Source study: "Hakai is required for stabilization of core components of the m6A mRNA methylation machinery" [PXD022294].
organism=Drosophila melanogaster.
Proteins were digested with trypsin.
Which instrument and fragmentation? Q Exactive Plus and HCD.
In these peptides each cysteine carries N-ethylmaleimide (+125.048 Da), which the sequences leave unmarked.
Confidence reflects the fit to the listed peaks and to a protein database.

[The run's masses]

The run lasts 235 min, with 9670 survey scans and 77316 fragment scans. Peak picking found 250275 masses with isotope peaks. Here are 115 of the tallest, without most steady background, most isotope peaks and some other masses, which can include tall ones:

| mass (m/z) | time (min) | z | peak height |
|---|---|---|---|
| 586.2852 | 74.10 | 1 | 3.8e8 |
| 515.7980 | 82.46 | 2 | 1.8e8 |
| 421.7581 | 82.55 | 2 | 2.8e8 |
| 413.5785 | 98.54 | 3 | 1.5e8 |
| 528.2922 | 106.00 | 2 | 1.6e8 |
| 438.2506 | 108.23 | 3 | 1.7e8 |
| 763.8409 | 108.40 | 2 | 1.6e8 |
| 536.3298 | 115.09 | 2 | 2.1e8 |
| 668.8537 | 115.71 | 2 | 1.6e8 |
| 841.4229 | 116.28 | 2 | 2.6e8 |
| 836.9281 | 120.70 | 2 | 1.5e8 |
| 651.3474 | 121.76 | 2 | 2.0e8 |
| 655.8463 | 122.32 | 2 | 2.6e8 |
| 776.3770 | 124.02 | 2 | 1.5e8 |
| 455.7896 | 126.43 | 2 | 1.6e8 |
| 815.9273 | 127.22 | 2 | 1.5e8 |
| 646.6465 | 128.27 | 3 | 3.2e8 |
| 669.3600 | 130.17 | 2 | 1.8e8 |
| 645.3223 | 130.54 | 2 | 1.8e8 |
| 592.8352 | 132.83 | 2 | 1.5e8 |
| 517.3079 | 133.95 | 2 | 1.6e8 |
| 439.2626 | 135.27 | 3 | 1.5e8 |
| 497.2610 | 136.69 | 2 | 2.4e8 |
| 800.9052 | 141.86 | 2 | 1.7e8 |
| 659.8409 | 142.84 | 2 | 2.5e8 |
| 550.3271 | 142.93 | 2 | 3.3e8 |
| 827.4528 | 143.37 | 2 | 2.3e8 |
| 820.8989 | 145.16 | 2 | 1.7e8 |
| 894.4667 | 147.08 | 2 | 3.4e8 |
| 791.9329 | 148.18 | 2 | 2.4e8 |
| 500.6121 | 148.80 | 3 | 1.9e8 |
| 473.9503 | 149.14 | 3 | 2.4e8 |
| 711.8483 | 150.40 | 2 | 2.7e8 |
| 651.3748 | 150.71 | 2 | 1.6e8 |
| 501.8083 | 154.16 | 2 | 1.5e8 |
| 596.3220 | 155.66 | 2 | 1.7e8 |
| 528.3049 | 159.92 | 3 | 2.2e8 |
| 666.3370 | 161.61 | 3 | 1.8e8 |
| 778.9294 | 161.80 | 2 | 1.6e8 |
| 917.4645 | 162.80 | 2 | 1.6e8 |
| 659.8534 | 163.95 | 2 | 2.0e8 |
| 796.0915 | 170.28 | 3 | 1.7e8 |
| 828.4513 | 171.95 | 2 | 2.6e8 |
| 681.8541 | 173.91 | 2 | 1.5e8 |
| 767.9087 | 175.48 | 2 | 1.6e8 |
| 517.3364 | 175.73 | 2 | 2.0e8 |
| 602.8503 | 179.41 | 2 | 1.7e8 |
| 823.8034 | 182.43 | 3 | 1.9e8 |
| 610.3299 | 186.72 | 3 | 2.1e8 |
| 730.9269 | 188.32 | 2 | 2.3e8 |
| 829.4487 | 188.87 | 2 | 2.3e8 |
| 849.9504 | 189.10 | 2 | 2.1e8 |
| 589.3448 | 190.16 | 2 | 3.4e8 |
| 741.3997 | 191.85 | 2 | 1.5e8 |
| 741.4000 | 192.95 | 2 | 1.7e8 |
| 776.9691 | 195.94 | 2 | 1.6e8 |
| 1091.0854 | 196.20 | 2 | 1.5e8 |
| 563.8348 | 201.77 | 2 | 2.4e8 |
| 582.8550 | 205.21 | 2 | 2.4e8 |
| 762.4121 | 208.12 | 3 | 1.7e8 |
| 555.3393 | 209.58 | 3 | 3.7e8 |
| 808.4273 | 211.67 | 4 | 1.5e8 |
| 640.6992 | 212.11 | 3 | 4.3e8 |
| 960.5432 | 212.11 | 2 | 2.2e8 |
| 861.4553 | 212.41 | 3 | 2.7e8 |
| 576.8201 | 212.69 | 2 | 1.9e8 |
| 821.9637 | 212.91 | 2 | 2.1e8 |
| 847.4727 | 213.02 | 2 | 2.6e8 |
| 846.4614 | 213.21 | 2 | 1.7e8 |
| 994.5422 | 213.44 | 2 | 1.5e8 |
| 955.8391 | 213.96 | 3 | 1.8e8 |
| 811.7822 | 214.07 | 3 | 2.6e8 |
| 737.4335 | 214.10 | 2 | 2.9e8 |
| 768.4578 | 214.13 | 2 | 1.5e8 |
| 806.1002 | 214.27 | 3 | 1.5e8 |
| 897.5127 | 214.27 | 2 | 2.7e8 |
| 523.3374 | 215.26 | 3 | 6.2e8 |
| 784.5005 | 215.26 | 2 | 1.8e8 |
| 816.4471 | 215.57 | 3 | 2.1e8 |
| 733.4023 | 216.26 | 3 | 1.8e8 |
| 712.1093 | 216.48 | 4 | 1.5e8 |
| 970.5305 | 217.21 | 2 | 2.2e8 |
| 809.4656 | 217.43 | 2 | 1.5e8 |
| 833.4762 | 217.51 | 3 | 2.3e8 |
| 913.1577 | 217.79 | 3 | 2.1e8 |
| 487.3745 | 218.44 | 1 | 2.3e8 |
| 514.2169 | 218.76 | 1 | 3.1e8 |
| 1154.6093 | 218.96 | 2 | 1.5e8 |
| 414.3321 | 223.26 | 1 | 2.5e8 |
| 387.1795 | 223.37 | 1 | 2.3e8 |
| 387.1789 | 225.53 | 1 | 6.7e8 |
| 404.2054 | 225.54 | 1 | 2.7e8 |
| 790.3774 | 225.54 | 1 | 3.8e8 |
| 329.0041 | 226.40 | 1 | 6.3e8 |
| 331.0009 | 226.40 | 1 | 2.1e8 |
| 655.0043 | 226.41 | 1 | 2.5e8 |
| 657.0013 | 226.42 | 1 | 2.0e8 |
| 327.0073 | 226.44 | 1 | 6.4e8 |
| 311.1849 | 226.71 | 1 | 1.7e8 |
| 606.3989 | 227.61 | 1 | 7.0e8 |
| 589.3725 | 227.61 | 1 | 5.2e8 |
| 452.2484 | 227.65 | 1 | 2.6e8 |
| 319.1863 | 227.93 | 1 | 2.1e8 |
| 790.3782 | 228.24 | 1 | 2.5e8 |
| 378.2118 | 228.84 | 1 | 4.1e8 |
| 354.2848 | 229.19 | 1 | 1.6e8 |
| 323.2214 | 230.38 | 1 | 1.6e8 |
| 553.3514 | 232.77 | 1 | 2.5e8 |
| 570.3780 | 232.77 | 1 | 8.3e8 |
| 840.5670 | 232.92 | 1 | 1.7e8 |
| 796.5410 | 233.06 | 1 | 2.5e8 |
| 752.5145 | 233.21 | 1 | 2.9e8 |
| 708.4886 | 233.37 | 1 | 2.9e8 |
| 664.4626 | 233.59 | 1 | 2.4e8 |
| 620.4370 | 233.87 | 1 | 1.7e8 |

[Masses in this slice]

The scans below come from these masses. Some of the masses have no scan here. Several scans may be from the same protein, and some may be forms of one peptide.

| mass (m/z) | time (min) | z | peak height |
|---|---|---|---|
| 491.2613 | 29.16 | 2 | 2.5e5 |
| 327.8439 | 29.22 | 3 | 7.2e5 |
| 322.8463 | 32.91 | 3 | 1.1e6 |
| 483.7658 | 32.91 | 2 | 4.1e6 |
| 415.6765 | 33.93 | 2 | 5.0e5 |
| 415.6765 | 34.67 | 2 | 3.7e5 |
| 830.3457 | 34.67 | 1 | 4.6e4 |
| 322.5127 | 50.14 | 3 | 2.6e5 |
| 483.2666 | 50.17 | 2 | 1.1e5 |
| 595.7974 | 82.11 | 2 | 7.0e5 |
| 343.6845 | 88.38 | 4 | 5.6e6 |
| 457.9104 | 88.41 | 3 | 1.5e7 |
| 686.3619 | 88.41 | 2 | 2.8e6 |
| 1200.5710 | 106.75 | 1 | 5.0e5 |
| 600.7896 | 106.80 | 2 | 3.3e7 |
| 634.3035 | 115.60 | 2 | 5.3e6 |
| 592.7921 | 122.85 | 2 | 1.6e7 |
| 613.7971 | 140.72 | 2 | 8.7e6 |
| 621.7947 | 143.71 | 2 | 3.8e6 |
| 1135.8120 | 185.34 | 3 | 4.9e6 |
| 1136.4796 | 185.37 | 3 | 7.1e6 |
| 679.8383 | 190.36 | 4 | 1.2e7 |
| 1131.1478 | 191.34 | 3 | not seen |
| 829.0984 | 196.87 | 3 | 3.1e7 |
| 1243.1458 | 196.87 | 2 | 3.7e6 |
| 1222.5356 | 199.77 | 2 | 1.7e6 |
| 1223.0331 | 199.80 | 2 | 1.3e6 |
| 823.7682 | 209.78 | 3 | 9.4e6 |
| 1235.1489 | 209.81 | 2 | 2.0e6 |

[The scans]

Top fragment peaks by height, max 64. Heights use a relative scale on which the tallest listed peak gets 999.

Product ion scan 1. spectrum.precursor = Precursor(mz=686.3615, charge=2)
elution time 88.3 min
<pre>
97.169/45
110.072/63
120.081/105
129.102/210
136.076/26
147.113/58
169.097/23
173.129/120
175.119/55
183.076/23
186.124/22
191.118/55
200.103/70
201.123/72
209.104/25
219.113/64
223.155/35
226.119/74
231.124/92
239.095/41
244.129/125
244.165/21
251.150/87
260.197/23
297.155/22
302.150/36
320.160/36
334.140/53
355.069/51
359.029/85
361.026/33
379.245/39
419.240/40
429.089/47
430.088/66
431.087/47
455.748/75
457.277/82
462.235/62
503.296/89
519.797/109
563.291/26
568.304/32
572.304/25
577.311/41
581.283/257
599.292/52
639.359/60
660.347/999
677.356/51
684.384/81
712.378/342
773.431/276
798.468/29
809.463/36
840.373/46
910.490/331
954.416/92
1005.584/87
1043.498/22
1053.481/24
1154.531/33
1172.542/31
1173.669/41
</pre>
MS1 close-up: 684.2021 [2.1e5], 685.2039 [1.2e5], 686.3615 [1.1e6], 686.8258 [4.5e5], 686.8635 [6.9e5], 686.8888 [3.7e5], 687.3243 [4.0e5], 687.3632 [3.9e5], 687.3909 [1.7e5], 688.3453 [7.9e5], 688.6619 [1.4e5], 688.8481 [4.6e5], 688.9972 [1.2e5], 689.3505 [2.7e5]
Peptide: FADKHIPGSPFR, 99%
Protein: Filamin-A (cher, Q9VEN1)
What each peak is:
660.35 → y6
712.38 → b6
910.49 → y8
773.43 → y7
581.28 → b5-H2O
244.13 → DK internal
519.80 → y9 2+
120.08 → F immonium
251.15 → HI internal
684.38 → a6
455.75 → y8 2+
219.11 → b2
110.07 → H immonium
462.24 → b4
175.12 → y1
191.12 → a2
334.14 → b3
599.29 → b5
677.36 → precursor-H2O 2+
577.31 → y10 2+
419.24 → y3
379.25 → KHI internal
223.16 → HI-CO internal
568.30 → y10-H2O 2+
563.29 → y5

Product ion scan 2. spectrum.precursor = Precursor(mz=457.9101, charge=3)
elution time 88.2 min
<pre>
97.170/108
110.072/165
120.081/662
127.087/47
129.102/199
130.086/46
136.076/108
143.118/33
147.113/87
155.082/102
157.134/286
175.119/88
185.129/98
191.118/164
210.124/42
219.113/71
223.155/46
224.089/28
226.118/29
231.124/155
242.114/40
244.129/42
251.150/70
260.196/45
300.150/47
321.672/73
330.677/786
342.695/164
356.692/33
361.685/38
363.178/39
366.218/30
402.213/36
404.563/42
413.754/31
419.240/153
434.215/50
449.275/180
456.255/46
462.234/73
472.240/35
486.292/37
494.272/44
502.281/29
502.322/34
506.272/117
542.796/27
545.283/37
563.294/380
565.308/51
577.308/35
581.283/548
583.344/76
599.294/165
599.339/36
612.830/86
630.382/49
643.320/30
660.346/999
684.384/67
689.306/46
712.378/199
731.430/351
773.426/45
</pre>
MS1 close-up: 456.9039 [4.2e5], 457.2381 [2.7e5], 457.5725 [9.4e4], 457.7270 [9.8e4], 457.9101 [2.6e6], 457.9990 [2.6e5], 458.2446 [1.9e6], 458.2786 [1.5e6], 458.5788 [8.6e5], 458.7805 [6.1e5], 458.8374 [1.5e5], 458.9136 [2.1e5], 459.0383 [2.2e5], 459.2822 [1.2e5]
The same neutral mass as scan 1, at another charge and at about the same time. The peaks in common include that scan's b5, b6, y1, y3, y5, y6, y7 and y10 2+.
Peptide: FADKHIPGSPFR, 99%
Protein: Filamin-A (cher, Q9VEN1)
What each peak is:
660.35 → y6
330.68 → y6 2+
120.08 → F immonium
581.28 → b5-H2O
563.29 → y5
712.38 → b6
110.07 → H immonium
599.29 → b5
191.12 → a2
419.24 → y3
506.27 → y4
155.08 → PG internal
175.12 → y1
612.83 → y11 2+
321.67 → y6-H2O 2+
462.23 → b4
219.11 → b2
251.15 → HI internal
684.38 → a6
300.15 → b5 2+
127.09 → PG-CO internal
223.16 → HI-CO internal
773.43 → y7
494.27 → DKHI internal
244.13 → DK internal
210.12 → y3 2+
242.11 → PGS internal
545.28 → y5-H2O
402.21 → y3-NH3
577.31 → y10 2+
356.69 → b6 2+
643.32 → y6-NH3

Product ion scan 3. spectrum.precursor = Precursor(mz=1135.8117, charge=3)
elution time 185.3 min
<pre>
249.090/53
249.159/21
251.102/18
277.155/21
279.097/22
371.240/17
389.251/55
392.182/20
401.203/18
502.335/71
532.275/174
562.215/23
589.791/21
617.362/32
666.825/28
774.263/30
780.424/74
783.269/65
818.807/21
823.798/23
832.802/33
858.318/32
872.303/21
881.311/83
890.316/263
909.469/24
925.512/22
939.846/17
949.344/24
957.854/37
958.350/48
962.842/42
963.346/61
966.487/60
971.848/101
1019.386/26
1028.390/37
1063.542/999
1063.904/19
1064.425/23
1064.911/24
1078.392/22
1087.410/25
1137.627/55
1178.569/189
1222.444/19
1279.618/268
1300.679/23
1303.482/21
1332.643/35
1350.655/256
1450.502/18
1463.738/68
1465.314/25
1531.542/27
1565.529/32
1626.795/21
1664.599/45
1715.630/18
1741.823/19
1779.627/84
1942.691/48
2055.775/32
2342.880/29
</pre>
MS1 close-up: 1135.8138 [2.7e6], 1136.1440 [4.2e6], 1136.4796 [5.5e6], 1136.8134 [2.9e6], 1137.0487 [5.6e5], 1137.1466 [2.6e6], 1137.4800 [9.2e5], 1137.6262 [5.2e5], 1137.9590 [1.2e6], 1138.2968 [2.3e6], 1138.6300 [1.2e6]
Peptide: M[Oxidation]TCTDNRDGSCDVDYLATDPGEYDITIR, 99%
Protein: Filamin-A (cher, Q9VEN1)
What each peak is:
1063.54 → y9
1279.62 → y11
890.32 → b14 2+
1350.66 → y12
1178.57 → y10
532.28 → y9 2+
971.85 → b15 2+
1779.63 → b14
881.31 → b14-H2O 2+
780.42 → y6
502.34 → y4
1463.74 → y13
783.27 → b12 2+
963.35 → b15-H2O 2+ M+1
966.49 → y8
389.25 → y3
249.09 → b2
1942.69 → b15
1664.60 → b13
962.84 → b15-H2O 2+
1028.39 → b16 2+
1332.64 → y12-H2O
832.80 → b13 2+
617.36 → y5
1565.53 → b12
2055.78 → b16
774.26 → b12-H2O 2+
2342.88 → b19
666.83 → y12-H2O 2+
1019.39 → b16-H2O 2+
909.47 → y7
562.22 → PGEYD internal
823.80 → b13-H2O 2+
1078.39 → b8
279.10 → DY internal
589.79 → y10 2+
1626.80 → y14
277.16 → YL internal
249.16 → YL-CO internal
392.18 → DYL internal
1222.44 → b10
1741.82 → y15
1063.90 → b17 2+
1450.50 → b11
1715.63 → b14-CH4SO
401.20 → LATD internal
251.10 → DY-CO internal
371.24 → y3-H2O

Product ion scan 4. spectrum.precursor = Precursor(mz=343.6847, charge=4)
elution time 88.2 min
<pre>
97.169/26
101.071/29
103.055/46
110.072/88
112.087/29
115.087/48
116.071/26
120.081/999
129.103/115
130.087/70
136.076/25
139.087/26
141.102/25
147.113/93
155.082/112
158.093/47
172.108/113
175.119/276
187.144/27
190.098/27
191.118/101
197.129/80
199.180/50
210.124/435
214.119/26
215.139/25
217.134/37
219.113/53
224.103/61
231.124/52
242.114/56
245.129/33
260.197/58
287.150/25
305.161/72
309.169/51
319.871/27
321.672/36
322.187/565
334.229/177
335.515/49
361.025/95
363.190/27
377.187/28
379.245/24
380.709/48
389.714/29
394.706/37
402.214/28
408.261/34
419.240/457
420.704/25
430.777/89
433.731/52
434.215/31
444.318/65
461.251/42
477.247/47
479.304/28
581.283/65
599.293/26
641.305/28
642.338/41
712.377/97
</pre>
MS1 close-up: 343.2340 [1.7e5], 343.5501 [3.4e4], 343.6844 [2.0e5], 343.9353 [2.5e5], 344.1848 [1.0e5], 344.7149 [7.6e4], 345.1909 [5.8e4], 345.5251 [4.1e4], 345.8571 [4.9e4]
The same neutral mass as scan 2, in a different charge state and at about the same time. Shared peaks include scan 2's b2, b5, b6, y1, y3 and y3 2+.
Peptide: FADKHIPGSPFR, 99%
Protein: Filamin-A (cher, Q9VEN1)
What each peak is:
120.08 → F immonium
322.19 → y2
419.24 → y3
210.12 → y3 2+
175.12 → y1
155.08 → PG internal
191.12 → a2
712.38 → b6
110.07 → H immonium
305.16 → y2-NH3
581.28 → b5-H2O
224.10 → PGS-H2O internal
242.11 → PGS internal
219.11 → b2
433.73 → b8 2+
477.25 → b9 2+
158.09 → y1-NH3
642.34 → y6-H2O
321.67 → y6-H2O 2+
245.13 → y4-NH3 2+
112.09 → R-NH3 immonium
402.21 → y3-NH3
599.29 → b5
379.25 → KHI internal

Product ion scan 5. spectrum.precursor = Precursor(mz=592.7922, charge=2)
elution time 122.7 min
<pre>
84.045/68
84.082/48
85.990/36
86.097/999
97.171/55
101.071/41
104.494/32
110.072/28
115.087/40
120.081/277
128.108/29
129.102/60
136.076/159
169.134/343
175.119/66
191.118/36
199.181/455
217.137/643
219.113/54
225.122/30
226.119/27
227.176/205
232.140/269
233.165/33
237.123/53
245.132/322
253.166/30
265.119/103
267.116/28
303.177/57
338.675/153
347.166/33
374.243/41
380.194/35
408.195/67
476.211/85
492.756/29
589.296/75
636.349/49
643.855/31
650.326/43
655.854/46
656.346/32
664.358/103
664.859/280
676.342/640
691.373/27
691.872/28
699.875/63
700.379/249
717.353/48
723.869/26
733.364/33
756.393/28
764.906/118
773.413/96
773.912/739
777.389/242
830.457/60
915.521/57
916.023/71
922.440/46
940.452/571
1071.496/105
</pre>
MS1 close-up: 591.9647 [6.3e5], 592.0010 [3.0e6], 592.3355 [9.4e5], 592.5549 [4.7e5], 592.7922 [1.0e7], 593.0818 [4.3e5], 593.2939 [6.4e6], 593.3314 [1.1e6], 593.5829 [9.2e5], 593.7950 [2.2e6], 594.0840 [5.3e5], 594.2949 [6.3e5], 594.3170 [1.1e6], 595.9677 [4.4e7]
Peptide: IMYTPFEAGR, 99%
Protein: Filamin-A (cher, Q9VEN1)
What each peak is:
86.10 → L/I immonium
217.14 → a2
676.34 → y6
940.45 → y8
245.13 → b2
120.08 → F immonium
232.14 → y2
777.39 → y7
136.08 → Y immonium
338.68 → y6 2+
1071.50 → y9
265.12 → YT internal
84.05 → E-H2O immonium
408.20 → b3
175.12 → y1
303.18 → y3
237.12 → YT-CO internal
922.44 → y8-H2O

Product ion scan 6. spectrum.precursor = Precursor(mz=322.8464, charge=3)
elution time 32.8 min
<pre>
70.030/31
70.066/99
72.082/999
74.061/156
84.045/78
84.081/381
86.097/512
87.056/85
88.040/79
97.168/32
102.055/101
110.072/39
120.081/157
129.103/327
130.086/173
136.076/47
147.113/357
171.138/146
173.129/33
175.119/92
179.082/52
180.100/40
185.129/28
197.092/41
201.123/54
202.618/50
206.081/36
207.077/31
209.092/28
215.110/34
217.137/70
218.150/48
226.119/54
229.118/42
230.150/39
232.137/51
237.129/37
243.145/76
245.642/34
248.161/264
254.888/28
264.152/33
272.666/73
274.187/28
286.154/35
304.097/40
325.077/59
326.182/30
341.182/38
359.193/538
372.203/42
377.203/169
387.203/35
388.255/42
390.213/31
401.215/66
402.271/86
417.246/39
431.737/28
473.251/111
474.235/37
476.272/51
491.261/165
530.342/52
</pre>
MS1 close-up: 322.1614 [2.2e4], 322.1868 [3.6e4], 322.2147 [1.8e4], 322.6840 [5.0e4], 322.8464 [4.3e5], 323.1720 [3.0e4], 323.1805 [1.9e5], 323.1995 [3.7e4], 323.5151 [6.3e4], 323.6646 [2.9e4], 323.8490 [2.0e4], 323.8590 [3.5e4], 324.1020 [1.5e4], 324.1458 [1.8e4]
Peptide: NKFTVETK, 99%
Protein: Filamin-A (cher, Q9VEN1)
What each peak is:
72.08 → V immonium
359.19 → y3-H2O
84.08 → K-NH3 immonium
147.11 → y1
129.10 → y1-H2O
248.16 → y2
130.09 → y1-NH3
377.20 → y3
491.26 → b4
120.08 → F immonium
74.06 → y1 2+
473.25 → b4-H2O
102.06 → E immonium
87.06 → a1
84.05 → E-H2O immonium
243.15 → b2
226.12 → b2-NH3
201.12 → TV internal
476.27 → y4
372.20 → b3-H2O
229.12 → VE internal
180.10 → y3-H2O 2+
230.15 → y2-H2O
474.24 → b4-NH3
237.13 → b4-H2O 2+
173.13 → TV-CO internal
390.21 → b3

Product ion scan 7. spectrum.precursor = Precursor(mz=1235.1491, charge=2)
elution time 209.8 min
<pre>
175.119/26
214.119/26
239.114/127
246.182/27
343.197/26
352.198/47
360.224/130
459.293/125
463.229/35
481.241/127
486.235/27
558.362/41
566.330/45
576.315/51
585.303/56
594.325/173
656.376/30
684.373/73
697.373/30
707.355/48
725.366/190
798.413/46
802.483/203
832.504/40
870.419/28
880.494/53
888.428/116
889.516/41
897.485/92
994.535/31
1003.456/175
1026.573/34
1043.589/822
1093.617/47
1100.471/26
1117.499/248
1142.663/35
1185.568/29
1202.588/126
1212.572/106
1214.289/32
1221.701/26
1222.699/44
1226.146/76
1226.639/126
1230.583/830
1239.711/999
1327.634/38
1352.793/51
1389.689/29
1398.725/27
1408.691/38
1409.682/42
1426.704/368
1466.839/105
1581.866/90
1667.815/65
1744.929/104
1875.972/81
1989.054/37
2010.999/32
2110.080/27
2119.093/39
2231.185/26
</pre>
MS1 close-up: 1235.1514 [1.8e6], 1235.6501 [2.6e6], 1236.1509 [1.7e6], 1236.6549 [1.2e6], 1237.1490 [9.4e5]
Peptide: HTIELMYDNIPVPGSPFVVNVK, 99%
Protein: Filamin-A (cher, Q9VEN1)
What each peak is:
1239.71 → y12
1230.58 → b10
1043.59 → y10
1426.70 → b12
1117.50 → b9
802.48 → y7
725.37 → b6
1003.46 → b8
594.33 → b5
360.22 → y3
239.11 → b2
481.24 → b4
1202.59 → a10
1226.64 → precursor-NH3 2+
459.29 → y4
888.43 → b7
1212.57 → b10-H2O
1466.84 → y14
1744.93 → y16
1581.87 → y15
1875.97 → y17
1226.15 → precursor-H2O 2+
1667.82 → b15
585.30 → PGSPFV internal
1352.79 → y13
576.32 → b5-H2O
707.36 → b6-H2O
352.20 → b3
566.33 → a5
1409.68 → b12-NH3
558.36 → y5
889.52 → y8
1327.63 → b11
1408.69 → b12-H2O
1989.05 → y18
1142.66 → y11
463.23 → b4-H2O
2011.00 → b18
656.38 → PFVVNV internal
697.37 → a6
870.42 → b7-H2O
2110.08 → b19
246.18 → y2
486.24 → PGSPF internal
1221.70 → y12-H2O
214.12 → VN internal
1100.47 → b9-NH3
343.20 → y3-NH3
2231.19 → y20

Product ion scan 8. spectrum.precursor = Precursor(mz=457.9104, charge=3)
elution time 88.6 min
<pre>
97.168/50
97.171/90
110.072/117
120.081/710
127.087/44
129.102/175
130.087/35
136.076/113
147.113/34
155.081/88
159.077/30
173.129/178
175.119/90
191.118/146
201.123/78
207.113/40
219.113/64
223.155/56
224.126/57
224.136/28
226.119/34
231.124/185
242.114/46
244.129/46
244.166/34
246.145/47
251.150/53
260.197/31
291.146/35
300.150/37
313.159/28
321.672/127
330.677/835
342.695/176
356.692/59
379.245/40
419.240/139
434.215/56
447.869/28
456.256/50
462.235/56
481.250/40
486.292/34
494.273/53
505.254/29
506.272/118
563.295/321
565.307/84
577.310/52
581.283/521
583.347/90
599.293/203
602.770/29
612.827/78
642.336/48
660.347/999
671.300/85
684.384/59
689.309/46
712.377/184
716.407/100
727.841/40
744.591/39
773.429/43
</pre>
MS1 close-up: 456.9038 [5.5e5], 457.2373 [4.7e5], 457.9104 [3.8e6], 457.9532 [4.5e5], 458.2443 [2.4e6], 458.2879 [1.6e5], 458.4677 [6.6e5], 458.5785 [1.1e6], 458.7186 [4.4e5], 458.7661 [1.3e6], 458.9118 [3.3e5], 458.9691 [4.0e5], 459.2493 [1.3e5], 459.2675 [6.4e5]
The same neutral mass as scan 4, in a different charge state and at about the same time. The peaks in common include that scan's b2, b5, b6, y1 and y3.
Peptide: FADKHIPGSPFR, 99%
Protein: Filamin-A (cher, Q9VEN1)
What each peak is:
660.35 → y6
330.68 → y6 2+
120.08 → F immonium
581.28 → b5-H2O
563.30 → y5
599.29 → b5
712.38 → b6
191.12 → a2
419.24 → y3
321.67 → y6-H2O 2+
506.27 → y4
110.07 → H immonium
175.12 → y1
155.08 → PG internal
612.83 → y11 2+
219.11 → b2
684.38 → a6
356.69 → b6 2+
462.24 → b4
223.16 → HI-CO internal
251.15 → HI internal
494.27 → DKHI internal
577.31 → y10 2+
642.34 → y6-H2O
242.11 → PGS internal
244.13 → DK internal
127.09 → PG-CO internal
773.43 → y7
379.25 → KHI internal
300.15 → b5 2+
291.15 → b5-H2O 2+

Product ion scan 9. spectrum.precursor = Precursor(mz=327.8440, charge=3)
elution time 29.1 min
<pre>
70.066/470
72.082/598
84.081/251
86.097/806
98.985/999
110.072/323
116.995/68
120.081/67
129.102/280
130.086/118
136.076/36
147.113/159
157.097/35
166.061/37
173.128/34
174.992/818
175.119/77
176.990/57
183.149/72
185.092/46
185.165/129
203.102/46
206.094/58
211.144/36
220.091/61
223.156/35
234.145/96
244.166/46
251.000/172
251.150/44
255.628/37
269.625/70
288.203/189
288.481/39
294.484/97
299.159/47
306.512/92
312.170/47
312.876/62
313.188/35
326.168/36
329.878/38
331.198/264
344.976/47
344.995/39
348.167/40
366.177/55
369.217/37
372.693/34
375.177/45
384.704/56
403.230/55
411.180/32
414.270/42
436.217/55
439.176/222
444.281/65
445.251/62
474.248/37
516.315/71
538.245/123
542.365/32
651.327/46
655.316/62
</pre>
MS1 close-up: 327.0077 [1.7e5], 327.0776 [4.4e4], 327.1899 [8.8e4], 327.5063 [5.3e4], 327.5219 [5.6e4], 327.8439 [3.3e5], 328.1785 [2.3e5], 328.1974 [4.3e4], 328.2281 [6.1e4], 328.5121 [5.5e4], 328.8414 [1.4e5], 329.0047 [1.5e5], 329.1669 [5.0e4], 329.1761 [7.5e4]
Peptide: PM[Oxidation]GHVLPSK, 95%
Protein: Filamin-A (cher, Q9VEN1)
What each peak is:
86.10 → L/I immonium
72.08 → V immonium
70.07 → P immonium
110.07 → H immonium
129.10 → y1-H2O
331.20 → y3
84.08 → K-NH3 immonium
439.18 → b4
147.11 → y1
538.25 → b5
130.09 → y1-NH3
234.15 → y2
306.51 → precursor-CH4SO 3+
183.15 → LP-CO internal
269.63 → b5 2+
444.28 → y4
220.09 → b4 2+
185.09 → PS internal
651.33 → b6
375.18 → b4-CH4SO
369.22 → y7 2+
474.25 → b5-CH4SO
326.17 → b6 2+
211.14 → LP internal
157.10 → y3-H2O 2+
313.19 → y3-H2O
411.18 → a4

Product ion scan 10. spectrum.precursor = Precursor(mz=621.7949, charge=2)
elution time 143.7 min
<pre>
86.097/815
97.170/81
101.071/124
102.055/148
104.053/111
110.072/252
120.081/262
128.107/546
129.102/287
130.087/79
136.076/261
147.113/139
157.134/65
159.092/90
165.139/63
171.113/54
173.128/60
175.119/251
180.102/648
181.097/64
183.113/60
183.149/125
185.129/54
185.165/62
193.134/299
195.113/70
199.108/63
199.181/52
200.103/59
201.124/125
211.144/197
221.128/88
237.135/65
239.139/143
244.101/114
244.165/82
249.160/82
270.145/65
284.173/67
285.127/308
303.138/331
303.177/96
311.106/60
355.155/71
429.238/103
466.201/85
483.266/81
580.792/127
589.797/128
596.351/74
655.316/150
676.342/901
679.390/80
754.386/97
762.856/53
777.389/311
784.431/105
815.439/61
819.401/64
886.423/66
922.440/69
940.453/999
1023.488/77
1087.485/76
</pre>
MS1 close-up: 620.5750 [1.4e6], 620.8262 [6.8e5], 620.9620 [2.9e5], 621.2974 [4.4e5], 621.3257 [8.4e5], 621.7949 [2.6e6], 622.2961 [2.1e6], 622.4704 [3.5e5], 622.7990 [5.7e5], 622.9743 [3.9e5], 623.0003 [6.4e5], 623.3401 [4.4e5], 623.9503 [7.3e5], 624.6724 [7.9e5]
Compared with scan 5, this peptide measures about 58.01 Da heavier. The peaks in common include that scan's y1, y3, y6, y7 and y8. Moved by the same mass: that scan's b2 to 303.14, b3 to 466.20.
Peptide: [Acetyl]-IM[Oxidation]YTPFEAGR, 80%
Protein: Filamin-A (cher, Q9VEN1), if the peptide is right
What each peak is:
940.45 → y8
676.34 → y6
86.10 → L/I immonium
128.11 → a1
303.14 → b2
777.39 → y7
285.13 → b2-H2O
120.08 → F immonium
136.08 → Y immonium
175.12 → y1
102.06 → E immonium
239.14 → b2-CH4SO
589.80 → precursor-CH4SO 2+
104.05 → M immonium
303.18 → y3
466.20 → b3
1023.49 → y9-CH4SO
1087.49 → y9
922.44 → y8-H2O
181.10 → TP-H2O internal
199.11 → TP internal
311.11 → M[Oxidation]Y internal
171.11 → TP-CO internal

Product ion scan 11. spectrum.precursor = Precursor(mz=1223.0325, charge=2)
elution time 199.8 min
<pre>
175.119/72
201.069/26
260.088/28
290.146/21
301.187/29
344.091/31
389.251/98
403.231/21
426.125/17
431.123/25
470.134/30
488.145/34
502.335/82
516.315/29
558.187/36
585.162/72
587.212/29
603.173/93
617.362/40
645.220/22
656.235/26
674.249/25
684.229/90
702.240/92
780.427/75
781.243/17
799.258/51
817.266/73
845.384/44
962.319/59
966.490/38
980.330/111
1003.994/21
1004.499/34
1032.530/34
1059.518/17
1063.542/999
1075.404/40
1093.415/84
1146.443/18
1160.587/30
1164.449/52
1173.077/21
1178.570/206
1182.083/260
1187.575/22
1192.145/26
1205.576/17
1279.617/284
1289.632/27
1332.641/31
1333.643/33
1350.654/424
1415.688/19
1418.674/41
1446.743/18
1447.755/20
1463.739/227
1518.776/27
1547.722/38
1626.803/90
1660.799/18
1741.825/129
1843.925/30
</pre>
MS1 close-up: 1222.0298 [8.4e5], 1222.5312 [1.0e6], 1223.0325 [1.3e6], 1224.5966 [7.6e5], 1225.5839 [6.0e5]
Peptide: DGSCDVDYLATDPGEYDITIR at M+2, 99%
Protein: Filamin-A (cher, Q9VEN1)
What each peak is:
1063.54 → y9
1350.65 → y12
1279.62 → y11
1463.74 → y13
1178.57 → y10
1741.83 → y15
980.33 → b8
389.25 → y3
603.17 → b5
702.24 → b6
684.23 → b6-H2O
1626.80 → y14
1093.42 → b9
502.34 → y4
780.43 → y6
817.27 → b7
175.12 → y1
585.16 → b5-H2O
962.32 → b8-H2O
1164.45 → b10
799.26 → b7-H2O
1075.40 → b9-H2O
617.36 → y5
966.49 → y8
558.19 → CDVD internal
488.15 → b4
1333.64 → y12-H2O M+1
344.09 → CD internal
1332.64 → y12-H2O
470.13 → b4-H2O
260.09 → b3
431.12 → SCD internal
674.25 → a6
1146.44 → b10-H2O

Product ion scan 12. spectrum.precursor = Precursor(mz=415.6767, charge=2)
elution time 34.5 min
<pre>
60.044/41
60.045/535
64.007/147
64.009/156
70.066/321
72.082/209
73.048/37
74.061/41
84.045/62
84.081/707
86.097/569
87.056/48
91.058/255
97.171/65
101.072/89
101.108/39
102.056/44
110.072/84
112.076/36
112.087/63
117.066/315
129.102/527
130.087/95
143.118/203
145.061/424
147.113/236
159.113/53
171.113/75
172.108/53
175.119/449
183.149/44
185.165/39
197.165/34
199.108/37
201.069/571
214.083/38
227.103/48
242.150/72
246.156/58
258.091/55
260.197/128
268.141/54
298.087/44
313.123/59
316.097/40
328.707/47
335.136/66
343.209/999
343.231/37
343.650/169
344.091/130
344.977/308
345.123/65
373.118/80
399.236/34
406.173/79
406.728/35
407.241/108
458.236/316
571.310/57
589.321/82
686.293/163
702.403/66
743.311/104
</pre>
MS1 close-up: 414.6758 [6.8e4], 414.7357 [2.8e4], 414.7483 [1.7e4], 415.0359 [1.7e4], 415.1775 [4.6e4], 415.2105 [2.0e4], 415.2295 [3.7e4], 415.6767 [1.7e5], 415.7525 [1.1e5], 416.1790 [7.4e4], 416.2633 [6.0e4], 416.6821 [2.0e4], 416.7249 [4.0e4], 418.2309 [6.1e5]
Peptide: SGCDPAR, 99%
Protein: Filamin-A (cher, Q9VEN1)
What each peak is:
343.21 → y3
175.12 → y1
145.06 → b2
70.07 → P immonium
458.24 → y4
117.07 → a2
343.65 → y5 2+
686.29 → y5
743.31 → y6
373.12 → b3
335.14 → y5-NH3 2+
345.12 → a3
112.09 → R-NH3 immonium
246.16 → y2
60.04 → a1

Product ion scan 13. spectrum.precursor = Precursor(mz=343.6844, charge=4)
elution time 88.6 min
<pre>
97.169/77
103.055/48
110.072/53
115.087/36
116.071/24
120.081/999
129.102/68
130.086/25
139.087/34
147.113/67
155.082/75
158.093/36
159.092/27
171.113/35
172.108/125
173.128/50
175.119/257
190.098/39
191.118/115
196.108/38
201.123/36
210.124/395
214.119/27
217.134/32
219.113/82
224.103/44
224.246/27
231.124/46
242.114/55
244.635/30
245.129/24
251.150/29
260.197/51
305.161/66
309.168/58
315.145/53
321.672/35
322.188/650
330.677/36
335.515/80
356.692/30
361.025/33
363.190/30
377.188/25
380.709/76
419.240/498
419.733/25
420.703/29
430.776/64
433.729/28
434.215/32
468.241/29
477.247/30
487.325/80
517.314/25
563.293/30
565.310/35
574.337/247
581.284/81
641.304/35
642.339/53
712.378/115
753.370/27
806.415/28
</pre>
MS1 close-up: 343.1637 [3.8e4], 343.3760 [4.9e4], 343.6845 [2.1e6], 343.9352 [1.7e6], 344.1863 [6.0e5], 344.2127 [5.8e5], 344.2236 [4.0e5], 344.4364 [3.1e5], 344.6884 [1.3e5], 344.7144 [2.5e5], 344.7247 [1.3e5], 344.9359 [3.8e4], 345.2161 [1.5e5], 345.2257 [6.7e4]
The same neutral mass as scan 2, at another charge and at about the same time. Shared peaks include scan 2's b2, b6, b6 2+, y1, y3, y3 2+, y5 and y6 2+.
Peptide: FADKHIPGSPFR, 99%
Protein: Filamin-A (cher, Q9VEN1)
What each peak is:
120.08 → F immonium
322.19 → y2
419.24 → y3
210.12 → y3 2+
175.12 → y1
191.12 → a2
712.38 → b6
219.11 → b2
581.28 → b5-H2O
155.08 → PG internal
305.16 → y2-NH3
242.11 → PGS internal
110.07 → H immonium
642.34 → y6-H2O
224.10 → PGS-H2O internal
158.09 → y1-NH3
330.68 → y6 2+
321.67 → y6-H2O 2+
563.29 → y5
244.64 → y4-H2O 2+
356.69 → b6 2+
477.25 → b9 2+
468.24 → b9-H2O 2+
251.15 → HI internal
433.73 → b8 2+
245.13 → y4-NH3 2+

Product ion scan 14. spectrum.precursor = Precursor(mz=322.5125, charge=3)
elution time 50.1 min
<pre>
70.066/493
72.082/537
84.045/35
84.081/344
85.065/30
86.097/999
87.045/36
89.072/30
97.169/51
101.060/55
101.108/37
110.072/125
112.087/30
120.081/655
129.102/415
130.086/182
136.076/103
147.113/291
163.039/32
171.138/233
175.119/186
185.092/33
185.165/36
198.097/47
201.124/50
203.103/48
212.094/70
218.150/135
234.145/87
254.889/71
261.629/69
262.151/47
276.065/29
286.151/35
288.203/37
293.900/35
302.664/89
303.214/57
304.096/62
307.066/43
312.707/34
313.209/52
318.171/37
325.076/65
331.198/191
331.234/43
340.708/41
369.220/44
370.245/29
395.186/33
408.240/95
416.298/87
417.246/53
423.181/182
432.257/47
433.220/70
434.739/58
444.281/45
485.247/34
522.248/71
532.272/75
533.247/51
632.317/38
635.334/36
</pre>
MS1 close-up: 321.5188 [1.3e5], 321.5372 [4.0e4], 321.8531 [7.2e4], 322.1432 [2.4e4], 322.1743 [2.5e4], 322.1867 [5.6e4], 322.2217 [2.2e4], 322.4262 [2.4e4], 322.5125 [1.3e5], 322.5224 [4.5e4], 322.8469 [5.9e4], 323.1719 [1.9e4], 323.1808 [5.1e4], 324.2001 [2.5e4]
Against scan 9, the neutral mass is about 15.99 Da lighter. The peaks in common include that scan's y1, y2, y3, y4 and y7 2+. Shifted by that mass, divided by the ion's charge: scan 9's b4 to 423.18, b4 2+ to 212.09, b5 to 522.25, b5 2+ to 261.63, b6 to 635.33.
Peptide: PMGHVLPSK, 99%
Protein: Filamin-A (cher, Q9VEN1)
What each peak is:
86.10 → L/I immonium
72.08 → V immonium
70.07 → P immonium
129.10 → y1-H2O
84.08 → K-NH3 immonium
147.11 → y1
331.20 → y3
423.18 → b4
130.09 → y1-NH3
110.07 → H immonium
234.15 → y2
522.25 → b5
212.09 → b4 2+
261.63 → b5 2+
434.74 → y8 2+
444.28 → y4
369.22 → y7 2+
340.71 → y6 2+
101.11 → K immonium
318.17 → b6 2+
635.33 → b6
395.19 → a4
185.09 → PS internal

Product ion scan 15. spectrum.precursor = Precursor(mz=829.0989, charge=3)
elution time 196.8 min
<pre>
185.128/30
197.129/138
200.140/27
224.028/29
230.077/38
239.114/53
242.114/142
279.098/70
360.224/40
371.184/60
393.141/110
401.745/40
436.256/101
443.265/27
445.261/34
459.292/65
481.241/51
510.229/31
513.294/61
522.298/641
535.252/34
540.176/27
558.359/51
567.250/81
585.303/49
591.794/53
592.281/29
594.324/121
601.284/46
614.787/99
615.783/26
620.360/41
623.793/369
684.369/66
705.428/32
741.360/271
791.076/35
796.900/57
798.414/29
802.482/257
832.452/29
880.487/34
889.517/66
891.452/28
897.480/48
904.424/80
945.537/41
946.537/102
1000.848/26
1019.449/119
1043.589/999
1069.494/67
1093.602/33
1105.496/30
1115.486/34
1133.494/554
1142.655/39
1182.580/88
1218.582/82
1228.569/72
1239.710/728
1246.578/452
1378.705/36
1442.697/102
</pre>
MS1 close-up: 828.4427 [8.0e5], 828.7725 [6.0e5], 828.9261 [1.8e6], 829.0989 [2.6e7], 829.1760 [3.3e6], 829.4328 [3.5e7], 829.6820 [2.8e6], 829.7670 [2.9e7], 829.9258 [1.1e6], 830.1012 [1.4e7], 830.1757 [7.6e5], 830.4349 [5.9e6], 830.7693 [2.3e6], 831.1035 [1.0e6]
Relative to scan 7, this peptide measures about 15.99 Da heavier. The peaks in common include that scan's y3, y4, y5, y7, y8, y10, y11 and y12. Shifted by that mass: scan 7's b6 to 741.36, b7 to 904.42, b8 to 1019.45, b9 to 1133.49, b10 to 1246.58.
Peptide: HTIELM[Oxidation]YDNIPVPGSPFVVNVK, 99%
Protein: Filamin-A (cher, Q9VEN1)
What each peak is:
1043.59 → y10
1239.71 → y12
522.30 → y10 2+
1133.49 → b9
1246.58 → b10
623.79 → b10 2+
741.36 → b6
802.48 → y7
242.11 → PGS internal
197.13 → PV internal
594.32 → b5
1019.45 → b8
393.14 → YDN internal
946.54 → y9
1442.70 → b12
436.26 → y8-H2O 2+
614.79 → b10-H2O 2+
1182.58 → b10-CH4SO
1218.58 → a10
567.25 → b9 2+
904.42 → b7
1228.57 → b10-H2O
279.10 → YD internal
1069.49 → b9-CH4SO
889.52 → y8
459.29 → y4
513.29 → y10-H2O 2+
371.18 → b6 2+
239.11 → b2
558.36 → y5
481.24 → b4
585.30 → PGSPFV internal
620.36 → y12 2+
401.75 → y7 2+
360.22 → y3
1142.66 → y11
230.08 → DN internal
1378.71 → b12-CH4SO
1115.49 → b9-H2O
445.26 → y8 2+
705.43 → y6
510.23 → b8 2+
1105.50 → a9
443.27 → PFVV internal
540.18 → M[Oxidation]YDN internal

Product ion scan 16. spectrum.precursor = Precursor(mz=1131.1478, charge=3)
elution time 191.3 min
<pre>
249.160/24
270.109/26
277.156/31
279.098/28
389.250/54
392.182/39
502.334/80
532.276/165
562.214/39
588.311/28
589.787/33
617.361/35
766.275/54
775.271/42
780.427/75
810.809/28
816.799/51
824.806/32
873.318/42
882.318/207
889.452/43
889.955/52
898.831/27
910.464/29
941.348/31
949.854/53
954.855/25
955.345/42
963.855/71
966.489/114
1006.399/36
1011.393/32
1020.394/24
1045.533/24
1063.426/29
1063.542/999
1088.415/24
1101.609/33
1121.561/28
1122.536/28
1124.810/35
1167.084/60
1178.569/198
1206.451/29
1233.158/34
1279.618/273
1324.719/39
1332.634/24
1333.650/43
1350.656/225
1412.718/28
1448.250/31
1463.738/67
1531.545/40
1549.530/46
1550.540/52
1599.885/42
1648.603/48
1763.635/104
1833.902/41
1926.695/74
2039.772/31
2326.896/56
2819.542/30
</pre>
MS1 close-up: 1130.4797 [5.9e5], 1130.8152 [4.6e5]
Peptide: MTCTDNRDGSCDVDYLATDPGEYDITIR at M+2, 99%
Protein: Filamin-A (cher, Q9VEN1)
What each peak is:
1063.54 → y9
1279.62 → y11
1350.66 → y12
882.32 → b14 2+
1178.57 → y10
532.28 → y9 2+
966.49 → y8
1763.64 → b14
502.33 → y4
780.43 → y6
1926.70 → b15
963.86 → b15 2+
1463.74 → y13
2326.90 → b19
389.25 → y3
1550.54 → b12 M+1
1648.60 → b13
1549.53 → b12
873.32 → b14-H2O 2+
955.35 → b15-NH3 2+
775.27 → b12 2+
562.21 → PGEYD internal
392.18 → DYL internal
617.36 → y5
1124.81 → precursor-NH3 3+
589.79 → y10 2+
824.81 → b13 2+
1011.39 → b16-H2O 2+
2039.77 → b16
277.16 → YL internal
1206.45 → b10
279.10 → DY internal
270.11 → DPG internal
954.86 → b15-H2O 2+
1332.63 → y12-H2O
1045.53 → y9-H2O
249.16 → YL-CO internal
1020.39 → b16 2+

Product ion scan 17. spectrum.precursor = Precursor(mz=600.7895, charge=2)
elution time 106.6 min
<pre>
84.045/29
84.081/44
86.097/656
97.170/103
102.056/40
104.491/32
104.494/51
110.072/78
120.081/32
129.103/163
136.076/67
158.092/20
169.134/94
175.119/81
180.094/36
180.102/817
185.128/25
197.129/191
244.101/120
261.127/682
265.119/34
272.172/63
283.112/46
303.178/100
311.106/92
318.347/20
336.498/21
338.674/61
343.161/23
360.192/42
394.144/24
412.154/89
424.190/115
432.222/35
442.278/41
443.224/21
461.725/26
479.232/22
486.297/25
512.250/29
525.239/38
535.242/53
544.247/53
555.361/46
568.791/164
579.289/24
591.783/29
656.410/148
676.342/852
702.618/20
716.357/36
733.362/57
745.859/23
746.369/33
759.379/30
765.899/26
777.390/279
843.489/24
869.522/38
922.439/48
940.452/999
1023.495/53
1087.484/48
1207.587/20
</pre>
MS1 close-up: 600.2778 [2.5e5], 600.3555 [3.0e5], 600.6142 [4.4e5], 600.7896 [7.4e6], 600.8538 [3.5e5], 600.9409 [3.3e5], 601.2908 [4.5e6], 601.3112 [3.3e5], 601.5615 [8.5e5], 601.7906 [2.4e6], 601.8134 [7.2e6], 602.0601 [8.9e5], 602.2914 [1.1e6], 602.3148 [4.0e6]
Compared with scan 5, this peptide measures about 15.99 Da heavier. The peaks in common include that scan's y1, y3, y6, y6 2+, y7 and y8. Shifted by that mass: scan 5's b2 to 261.13, b3 to 424.19, y9 to 1087.48.
Peptide: IM[Oxidation]YTPFEAGR, 99%
Protein: Filamin-A (cher, Q9VEN1)
What each peak is:
940.45 → y8
676.34 → y6
261.13 → b2
86.10 → L/I immonium
777.39 → y7
197.13 → b2-CH4SO
568.79 → precursor-CH4SO 2+
424.19 → b3
303.18 → y3
311.11 → M[Oxidation]Y internal
412.15 → M[Oxidation]YT internal
175.12 → y1
136.08 → Y immonium
338.67 → y6 2+
535.24 → y9-H2O 2+
1023.50 → y9-CH4SO
544.25 → y9 2+
922.44 → y8-H2O
1087.48 → y9
283.11 → M[Oxidation]Y-CO internal
360.19 → b3-CH4SO
102.06 → E immonium
525.24 → b4
432.22 → y4
265.12 → YT internal
120.08 → F immonium
759.38 → y7-H2O
512.25 → y9-CH4SO 2+
591.78 → precursor-H2O 2+
84.05 → E-H2O immonium
461.73 → y8-H2O 2+
579.29 → y5
394.14 → M[Oxidation]YT-H2O internal
158.09 → y1-NH3

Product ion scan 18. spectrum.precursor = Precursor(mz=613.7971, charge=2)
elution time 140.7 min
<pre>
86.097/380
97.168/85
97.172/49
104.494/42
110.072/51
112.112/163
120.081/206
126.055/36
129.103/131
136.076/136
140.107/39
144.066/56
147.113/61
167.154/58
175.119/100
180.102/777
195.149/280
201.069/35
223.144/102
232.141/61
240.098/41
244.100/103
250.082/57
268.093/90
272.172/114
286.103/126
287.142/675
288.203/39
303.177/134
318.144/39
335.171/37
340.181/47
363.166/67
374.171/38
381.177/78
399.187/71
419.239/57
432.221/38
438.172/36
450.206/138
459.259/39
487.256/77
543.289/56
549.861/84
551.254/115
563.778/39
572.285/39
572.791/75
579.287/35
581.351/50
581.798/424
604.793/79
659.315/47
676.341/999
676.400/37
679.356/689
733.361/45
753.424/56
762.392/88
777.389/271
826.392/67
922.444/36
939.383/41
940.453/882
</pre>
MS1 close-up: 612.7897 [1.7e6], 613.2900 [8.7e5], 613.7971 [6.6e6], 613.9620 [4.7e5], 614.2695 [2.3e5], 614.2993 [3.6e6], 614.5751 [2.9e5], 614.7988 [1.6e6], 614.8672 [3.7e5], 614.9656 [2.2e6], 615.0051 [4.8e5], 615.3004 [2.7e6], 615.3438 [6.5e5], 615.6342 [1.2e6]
Compared with scan 17, this peptide measures about 26.02 Da heavier. Shared peaks include scan 17's y1, y3, y4, y5, y6, y7 and y8. Shifted by that mass: that scan's b2 to 287.14, b3 to 450.21, b4 to 551.25.
Peptide: [Delta:H(2)C(2)]-IM[Oxidation]YTPFEAGR, 85%
Protein: Filamin-A (cher, Q9VEN1)
What each peak is:
676.34 → y6
940.45 → y8
287.14 → b2
581.80 → precursor-CH4SO 2+
86.10 → L/I immonium
777.39 → y7
120.08 → F immonium
112.11 → a1
450.21 → b3
136.08 → Y immonium
303.18 → y3
551.25 → b4
223.14 → b2-CH4SO
175.12 → y1
604.79 → precursor-H2O 2+
487.26 → b4-CH4SO
232.14 → y2
659.32 → y6-NH3
140.11 → b1
374.17 → PFE internal
432.22 → y4
922.44 → y8-H2O
579.29 → y5

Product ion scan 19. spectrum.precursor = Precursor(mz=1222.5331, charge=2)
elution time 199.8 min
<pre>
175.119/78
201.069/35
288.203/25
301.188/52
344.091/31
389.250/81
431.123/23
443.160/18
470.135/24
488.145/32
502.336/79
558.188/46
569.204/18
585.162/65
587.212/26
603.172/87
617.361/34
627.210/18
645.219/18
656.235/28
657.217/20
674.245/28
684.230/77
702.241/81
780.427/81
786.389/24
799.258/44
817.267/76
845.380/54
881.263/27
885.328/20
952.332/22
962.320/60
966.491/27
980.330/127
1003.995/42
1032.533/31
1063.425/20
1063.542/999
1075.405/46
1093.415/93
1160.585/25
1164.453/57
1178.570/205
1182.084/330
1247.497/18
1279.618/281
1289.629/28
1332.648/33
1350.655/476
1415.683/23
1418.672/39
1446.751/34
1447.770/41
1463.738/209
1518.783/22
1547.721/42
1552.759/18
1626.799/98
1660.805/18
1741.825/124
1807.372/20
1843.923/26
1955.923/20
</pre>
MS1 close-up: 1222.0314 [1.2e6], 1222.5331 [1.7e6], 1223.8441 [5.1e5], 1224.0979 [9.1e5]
Peptide: DGSCDVDYLATDPGEYDITIR at M+1, 99%
Protein: Filamin-A (cher, Q9VEN1)
What each peak is:
1063.54 → y9
1350.66 → y12
1279.62 → y11
1463.74 → y13
1178.57 → y10
980.33 → b8
1741.83 → y15
1626.80 → y14
1093.42 → b9
603.17 → b5
389.25 → y3
702.24 → b6
780.43 → y6
502.34 → y4
175.12 → y1
684.23 → b6-H2O
817.27 → b7
585.16 → b5-H2O
962.32 → b8-H2O
1164.45 → b10
1075.41 → b9-H2O
558.19 → CDVD internal
799.26 → b7-H2O
617.36 → y5
1332.65 → y12-H2O
488.15 → b4
344.09 → CD internal
674.25 → a6
966.49 → y8
288.20 → y2
470.14 → b4-H2O
431.12 → SCD internal
952.33 → a8
1955.92 → y17
1247.50 → b11-H2O
443.16 → CDV internal

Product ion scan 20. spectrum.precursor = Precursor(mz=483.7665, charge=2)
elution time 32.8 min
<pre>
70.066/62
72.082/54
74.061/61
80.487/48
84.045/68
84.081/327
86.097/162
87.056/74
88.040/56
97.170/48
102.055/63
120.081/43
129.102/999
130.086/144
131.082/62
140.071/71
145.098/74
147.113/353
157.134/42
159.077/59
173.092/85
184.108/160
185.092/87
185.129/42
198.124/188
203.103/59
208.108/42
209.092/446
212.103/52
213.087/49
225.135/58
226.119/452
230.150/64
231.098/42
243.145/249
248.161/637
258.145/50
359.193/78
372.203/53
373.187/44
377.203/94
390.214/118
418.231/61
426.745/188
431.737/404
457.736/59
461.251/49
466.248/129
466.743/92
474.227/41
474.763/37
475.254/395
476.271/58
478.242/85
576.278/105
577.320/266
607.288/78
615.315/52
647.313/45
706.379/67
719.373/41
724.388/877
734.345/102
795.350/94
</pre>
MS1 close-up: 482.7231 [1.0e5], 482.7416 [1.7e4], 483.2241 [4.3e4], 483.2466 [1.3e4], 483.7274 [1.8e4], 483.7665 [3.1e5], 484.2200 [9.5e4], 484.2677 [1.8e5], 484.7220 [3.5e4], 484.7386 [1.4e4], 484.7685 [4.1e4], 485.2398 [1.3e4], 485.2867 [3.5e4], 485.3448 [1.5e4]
The same neutral mass as scan 6, in a different charge state and at about the same time. Shared peaks include scan 6's b2, b3, y1, y2, y3 and y4.
Peptide: NKFTVETK, 99%
Protein: Filamin-A (cher, Q9VEN1)
What each peak is:
129.10 → y1-H2O
724.39 → y6
248.16 → y2
226.12 → b2-NH3
475.25 → precursor-NH3 2+
147.11 → y1
84.08 → K-NH3 immonium
577.32 → y5
243.15 → b2
426.75 → y7 2+
130.09 → y1-NH3
390.21 → b3
377.20 → y3
359.19 → y3-H2O
87.06 → a1
84.05 → E-H2O immonium
706.38 → y6-H2O
230.15 → y2-H2O
102.06 → E immonium
74.06 → T immonium
418.23 → y7-NH3 2+
203.10 → ET-CO internal
225.14 → b2-H2O
476.27 → y4
72.08 → V immonium
372.20 → b3-H2O
213.09 → ET-H2O internal
373.19 → b3-NH3
120.08 → F immonium
231.10 → ET internal
719.37 → b6
474.76 → precursor-H2O 2+

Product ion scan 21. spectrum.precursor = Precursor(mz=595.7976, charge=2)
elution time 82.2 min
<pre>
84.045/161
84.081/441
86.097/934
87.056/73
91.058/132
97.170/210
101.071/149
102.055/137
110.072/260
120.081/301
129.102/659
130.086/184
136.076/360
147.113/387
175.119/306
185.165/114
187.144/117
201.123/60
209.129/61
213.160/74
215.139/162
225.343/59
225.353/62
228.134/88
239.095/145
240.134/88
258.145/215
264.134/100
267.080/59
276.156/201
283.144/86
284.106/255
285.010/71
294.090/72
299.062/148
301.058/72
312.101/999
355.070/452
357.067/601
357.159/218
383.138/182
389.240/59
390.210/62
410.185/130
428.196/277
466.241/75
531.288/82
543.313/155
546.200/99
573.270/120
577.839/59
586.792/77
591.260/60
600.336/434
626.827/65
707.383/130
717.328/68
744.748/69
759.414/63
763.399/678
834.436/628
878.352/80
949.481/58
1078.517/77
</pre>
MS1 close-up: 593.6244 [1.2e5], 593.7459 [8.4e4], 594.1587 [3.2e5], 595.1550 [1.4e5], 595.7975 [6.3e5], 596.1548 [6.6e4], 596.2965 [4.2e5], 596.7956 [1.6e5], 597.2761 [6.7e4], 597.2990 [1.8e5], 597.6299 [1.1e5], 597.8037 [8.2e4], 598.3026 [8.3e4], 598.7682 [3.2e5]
Peptide: CKAYGPGLEK, 99%
Protein: Filamin-A (cher, Q9VEN1)
What each peak is:
86.10 → L/I immonium
763.40 → y7
129.10 → y1-H2O
834.44 → y8
84.08 → K-NH3 immonium
600.34 → y6
147.11 → y1
136.08 → Y immonium
428.20 → b3
357.16 → b2
258.15 → y2-H2O
276.16 → y2
130.09 → y1-NH3
84.05 → E-H2O immonium
543.31 → y5
102.06 → E immonium
410.19 → b3-H2O
586.79 → precursor-H2O 2+
591.26 → b4
389.24 → y3

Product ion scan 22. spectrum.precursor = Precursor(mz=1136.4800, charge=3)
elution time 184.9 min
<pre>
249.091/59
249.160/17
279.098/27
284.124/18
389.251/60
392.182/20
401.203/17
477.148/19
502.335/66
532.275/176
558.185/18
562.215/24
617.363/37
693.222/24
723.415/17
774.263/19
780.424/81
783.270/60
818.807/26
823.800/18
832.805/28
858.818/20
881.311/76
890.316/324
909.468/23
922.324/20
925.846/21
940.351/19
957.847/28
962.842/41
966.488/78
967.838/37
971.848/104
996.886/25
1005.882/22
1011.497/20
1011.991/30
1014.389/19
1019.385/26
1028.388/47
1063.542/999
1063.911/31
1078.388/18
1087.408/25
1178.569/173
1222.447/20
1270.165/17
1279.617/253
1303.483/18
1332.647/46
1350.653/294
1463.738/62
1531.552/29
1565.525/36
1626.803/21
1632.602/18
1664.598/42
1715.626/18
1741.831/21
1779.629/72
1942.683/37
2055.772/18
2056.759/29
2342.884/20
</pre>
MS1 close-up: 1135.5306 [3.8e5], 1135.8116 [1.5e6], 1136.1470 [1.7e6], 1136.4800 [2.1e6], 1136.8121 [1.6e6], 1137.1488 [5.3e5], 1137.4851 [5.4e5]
Peptide: M[Oxidation]TCTDNRDGSCDVDYLATDPGEYDITIR at M+2, 99%
Protein: Filamin-A (cher, Q9VEN1)
What each peak is:
1063.54 → y9
890.32 → b14 2+
1350.65 → y12
1279.62 → y11
532.28 → y9 2+
1178.57 → y10
971.85 → b15 2+
780.42 → y6
966.49 → y8
881.31 → b14-H2O 2+
1779.63 → b14
502.34 → y4
1463.74 → y13
389.25 → y3
783.27 → b12 2+
249.09 → b2
1028.39 → b16 2+
1332.65 → y12-H2O
1664.60 → b13
962.84 → b15-H2O 2+
1942.68 → b15
617.36 → y5
1565.53 → b12
1063.91 → b17 2+
2056.76 → b16 M+1
832.81 → b13 2+
279.10 → DY internal
1019.39 → b16-H2O 2+
562.22 → PGEYD internal
693.22 → b5
909.47 → y7
1741.83 → y15
1626.80 → y14
2342.88 → b19
392.18 → DYL internal
1222.45 → b10
477.15 → b3
774.26 → b12-H2O 2+
1014.39 → b8-CH4SO
284.12 → PGE internal
823.80 → b13-H2O 2+
558.19 → CDVD internal
2055.77 → b16
1715.63 → b14-CH4SO
1078.39 → b8
401.20 → LATD internal

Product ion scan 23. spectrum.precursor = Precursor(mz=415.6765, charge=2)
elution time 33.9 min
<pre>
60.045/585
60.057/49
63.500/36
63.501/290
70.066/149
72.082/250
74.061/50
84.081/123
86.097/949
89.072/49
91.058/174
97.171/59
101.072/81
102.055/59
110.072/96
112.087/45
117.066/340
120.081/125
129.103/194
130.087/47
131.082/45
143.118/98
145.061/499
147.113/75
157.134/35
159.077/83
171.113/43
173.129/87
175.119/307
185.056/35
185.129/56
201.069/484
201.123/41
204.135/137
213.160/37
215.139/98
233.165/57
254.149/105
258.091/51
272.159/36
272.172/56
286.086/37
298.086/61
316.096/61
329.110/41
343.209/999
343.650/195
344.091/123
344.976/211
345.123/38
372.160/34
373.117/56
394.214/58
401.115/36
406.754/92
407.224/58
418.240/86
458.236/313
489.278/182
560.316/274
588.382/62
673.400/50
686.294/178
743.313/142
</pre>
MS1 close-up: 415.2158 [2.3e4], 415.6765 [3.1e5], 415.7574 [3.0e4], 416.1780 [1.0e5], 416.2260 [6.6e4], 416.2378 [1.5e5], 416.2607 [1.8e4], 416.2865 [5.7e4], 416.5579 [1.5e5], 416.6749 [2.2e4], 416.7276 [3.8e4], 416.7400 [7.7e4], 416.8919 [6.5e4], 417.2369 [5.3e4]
The same precursor as scan 12. Recurring here: scan 12's b2, b3, y1, y3, y4, y5, y5 2+ and y6.
Peptide: SGCDPAR, 99%
Protein: Filamin-A (cher, Q9VEN1)
What each peak is:
343.21 → y3
60.05 → a1
145.06 → b2
117.07 → a2
458.24 → y4
175.12 → y1
343.65 → y5 2+
686.29 → y5
70.07 → P immonium
743.31 → y6
373.12 → b3
112.09 → R-NH3 immonium
345.12 → a3
401.12 → GCD internal
372.16 → y6 2+

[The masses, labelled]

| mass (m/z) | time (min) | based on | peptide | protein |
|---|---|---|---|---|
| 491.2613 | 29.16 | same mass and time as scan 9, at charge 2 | PM[Oxidation]GHVLPSK | cher |
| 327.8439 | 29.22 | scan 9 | PM[Oxidation]GHVLPSK | cher |
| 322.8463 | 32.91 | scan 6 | NKFTVETK | cher |
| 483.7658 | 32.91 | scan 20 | NKFTVETK | cher |
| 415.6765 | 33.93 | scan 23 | SGCDPAR | cher |
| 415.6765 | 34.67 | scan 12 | SGCDPAR | cher |
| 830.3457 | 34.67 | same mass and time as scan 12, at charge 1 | SGCDPAR | cher |
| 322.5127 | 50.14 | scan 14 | PMGHVLPSK | cher |
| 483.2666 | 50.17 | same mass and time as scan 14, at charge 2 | PMGHVLPSK | cher |
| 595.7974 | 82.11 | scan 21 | CKAYGPGLEK | cher |
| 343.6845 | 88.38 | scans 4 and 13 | FADKHIPGSPFR | cher |
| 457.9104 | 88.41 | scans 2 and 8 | FADKHIPGSPFR | cher |
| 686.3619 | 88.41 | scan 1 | FADKHIPGSPFR | cher |
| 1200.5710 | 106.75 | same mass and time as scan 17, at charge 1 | IM[Oxidation]YTPFEAGR | cher |
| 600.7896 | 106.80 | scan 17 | IM[Oxidation]YTPFEAGR | cher |
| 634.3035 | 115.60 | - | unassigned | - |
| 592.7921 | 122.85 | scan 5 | IMYTPFEAGR | cher |
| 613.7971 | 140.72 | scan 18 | [Delta:H(2)C(2)]-IM[Oxidation]YTPFEAGR | cher |
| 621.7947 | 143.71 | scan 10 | [Acetyl]-IM[Oxidation]YTPFEAGR (uncertain) | cher, if the peptide is right |
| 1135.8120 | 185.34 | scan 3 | M[Oxidation]TCTDNRDGSCDVDYLATDPGEYDITIR | cher |
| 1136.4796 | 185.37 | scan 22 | M[Oxidation]TCTDNRDGSCDVDYLATDPGEYDITIR at M+2 | cher |
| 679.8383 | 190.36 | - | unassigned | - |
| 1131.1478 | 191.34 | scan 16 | MTCTDNRDGSCDVDYLATDPGEYDITIR at M+2 | cher |
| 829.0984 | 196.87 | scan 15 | HTIELM[Oxidation]YDNIPVPGSPFVVNVK | cher |
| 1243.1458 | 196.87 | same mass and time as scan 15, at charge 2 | HTIELM[Oxidation]YDNIPVPGSPFVVNVK | cher |
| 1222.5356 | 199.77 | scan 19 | DGSCDVDYLATDPGEYDITIR at M+1 | cher |
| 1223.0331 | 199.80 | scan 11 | DGSCDVDYLATDPGEYDITIR at M+2 | cher |
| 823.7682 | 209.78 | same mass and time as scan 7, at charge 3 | HTIELMYDNIPVPGSPFVVNVK | cher |
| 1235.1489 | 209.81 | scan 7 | HTIELMYDNIPVPGSPFVVNVK | cher |

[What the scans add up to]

- Scans 1, 2, 3, 4, 5, 6, 7, 8, 9, 11, 12, 13, 14, 15, 16, 17, 18, 19, 20, 21, 22 and 23: 9 peptides of Filamin-A (cher, Q9VEN1). These scans cover residues 879-887, 899-947, 954-961 and 980-1019 of its 2210 residues. Scan 10 may belong here too.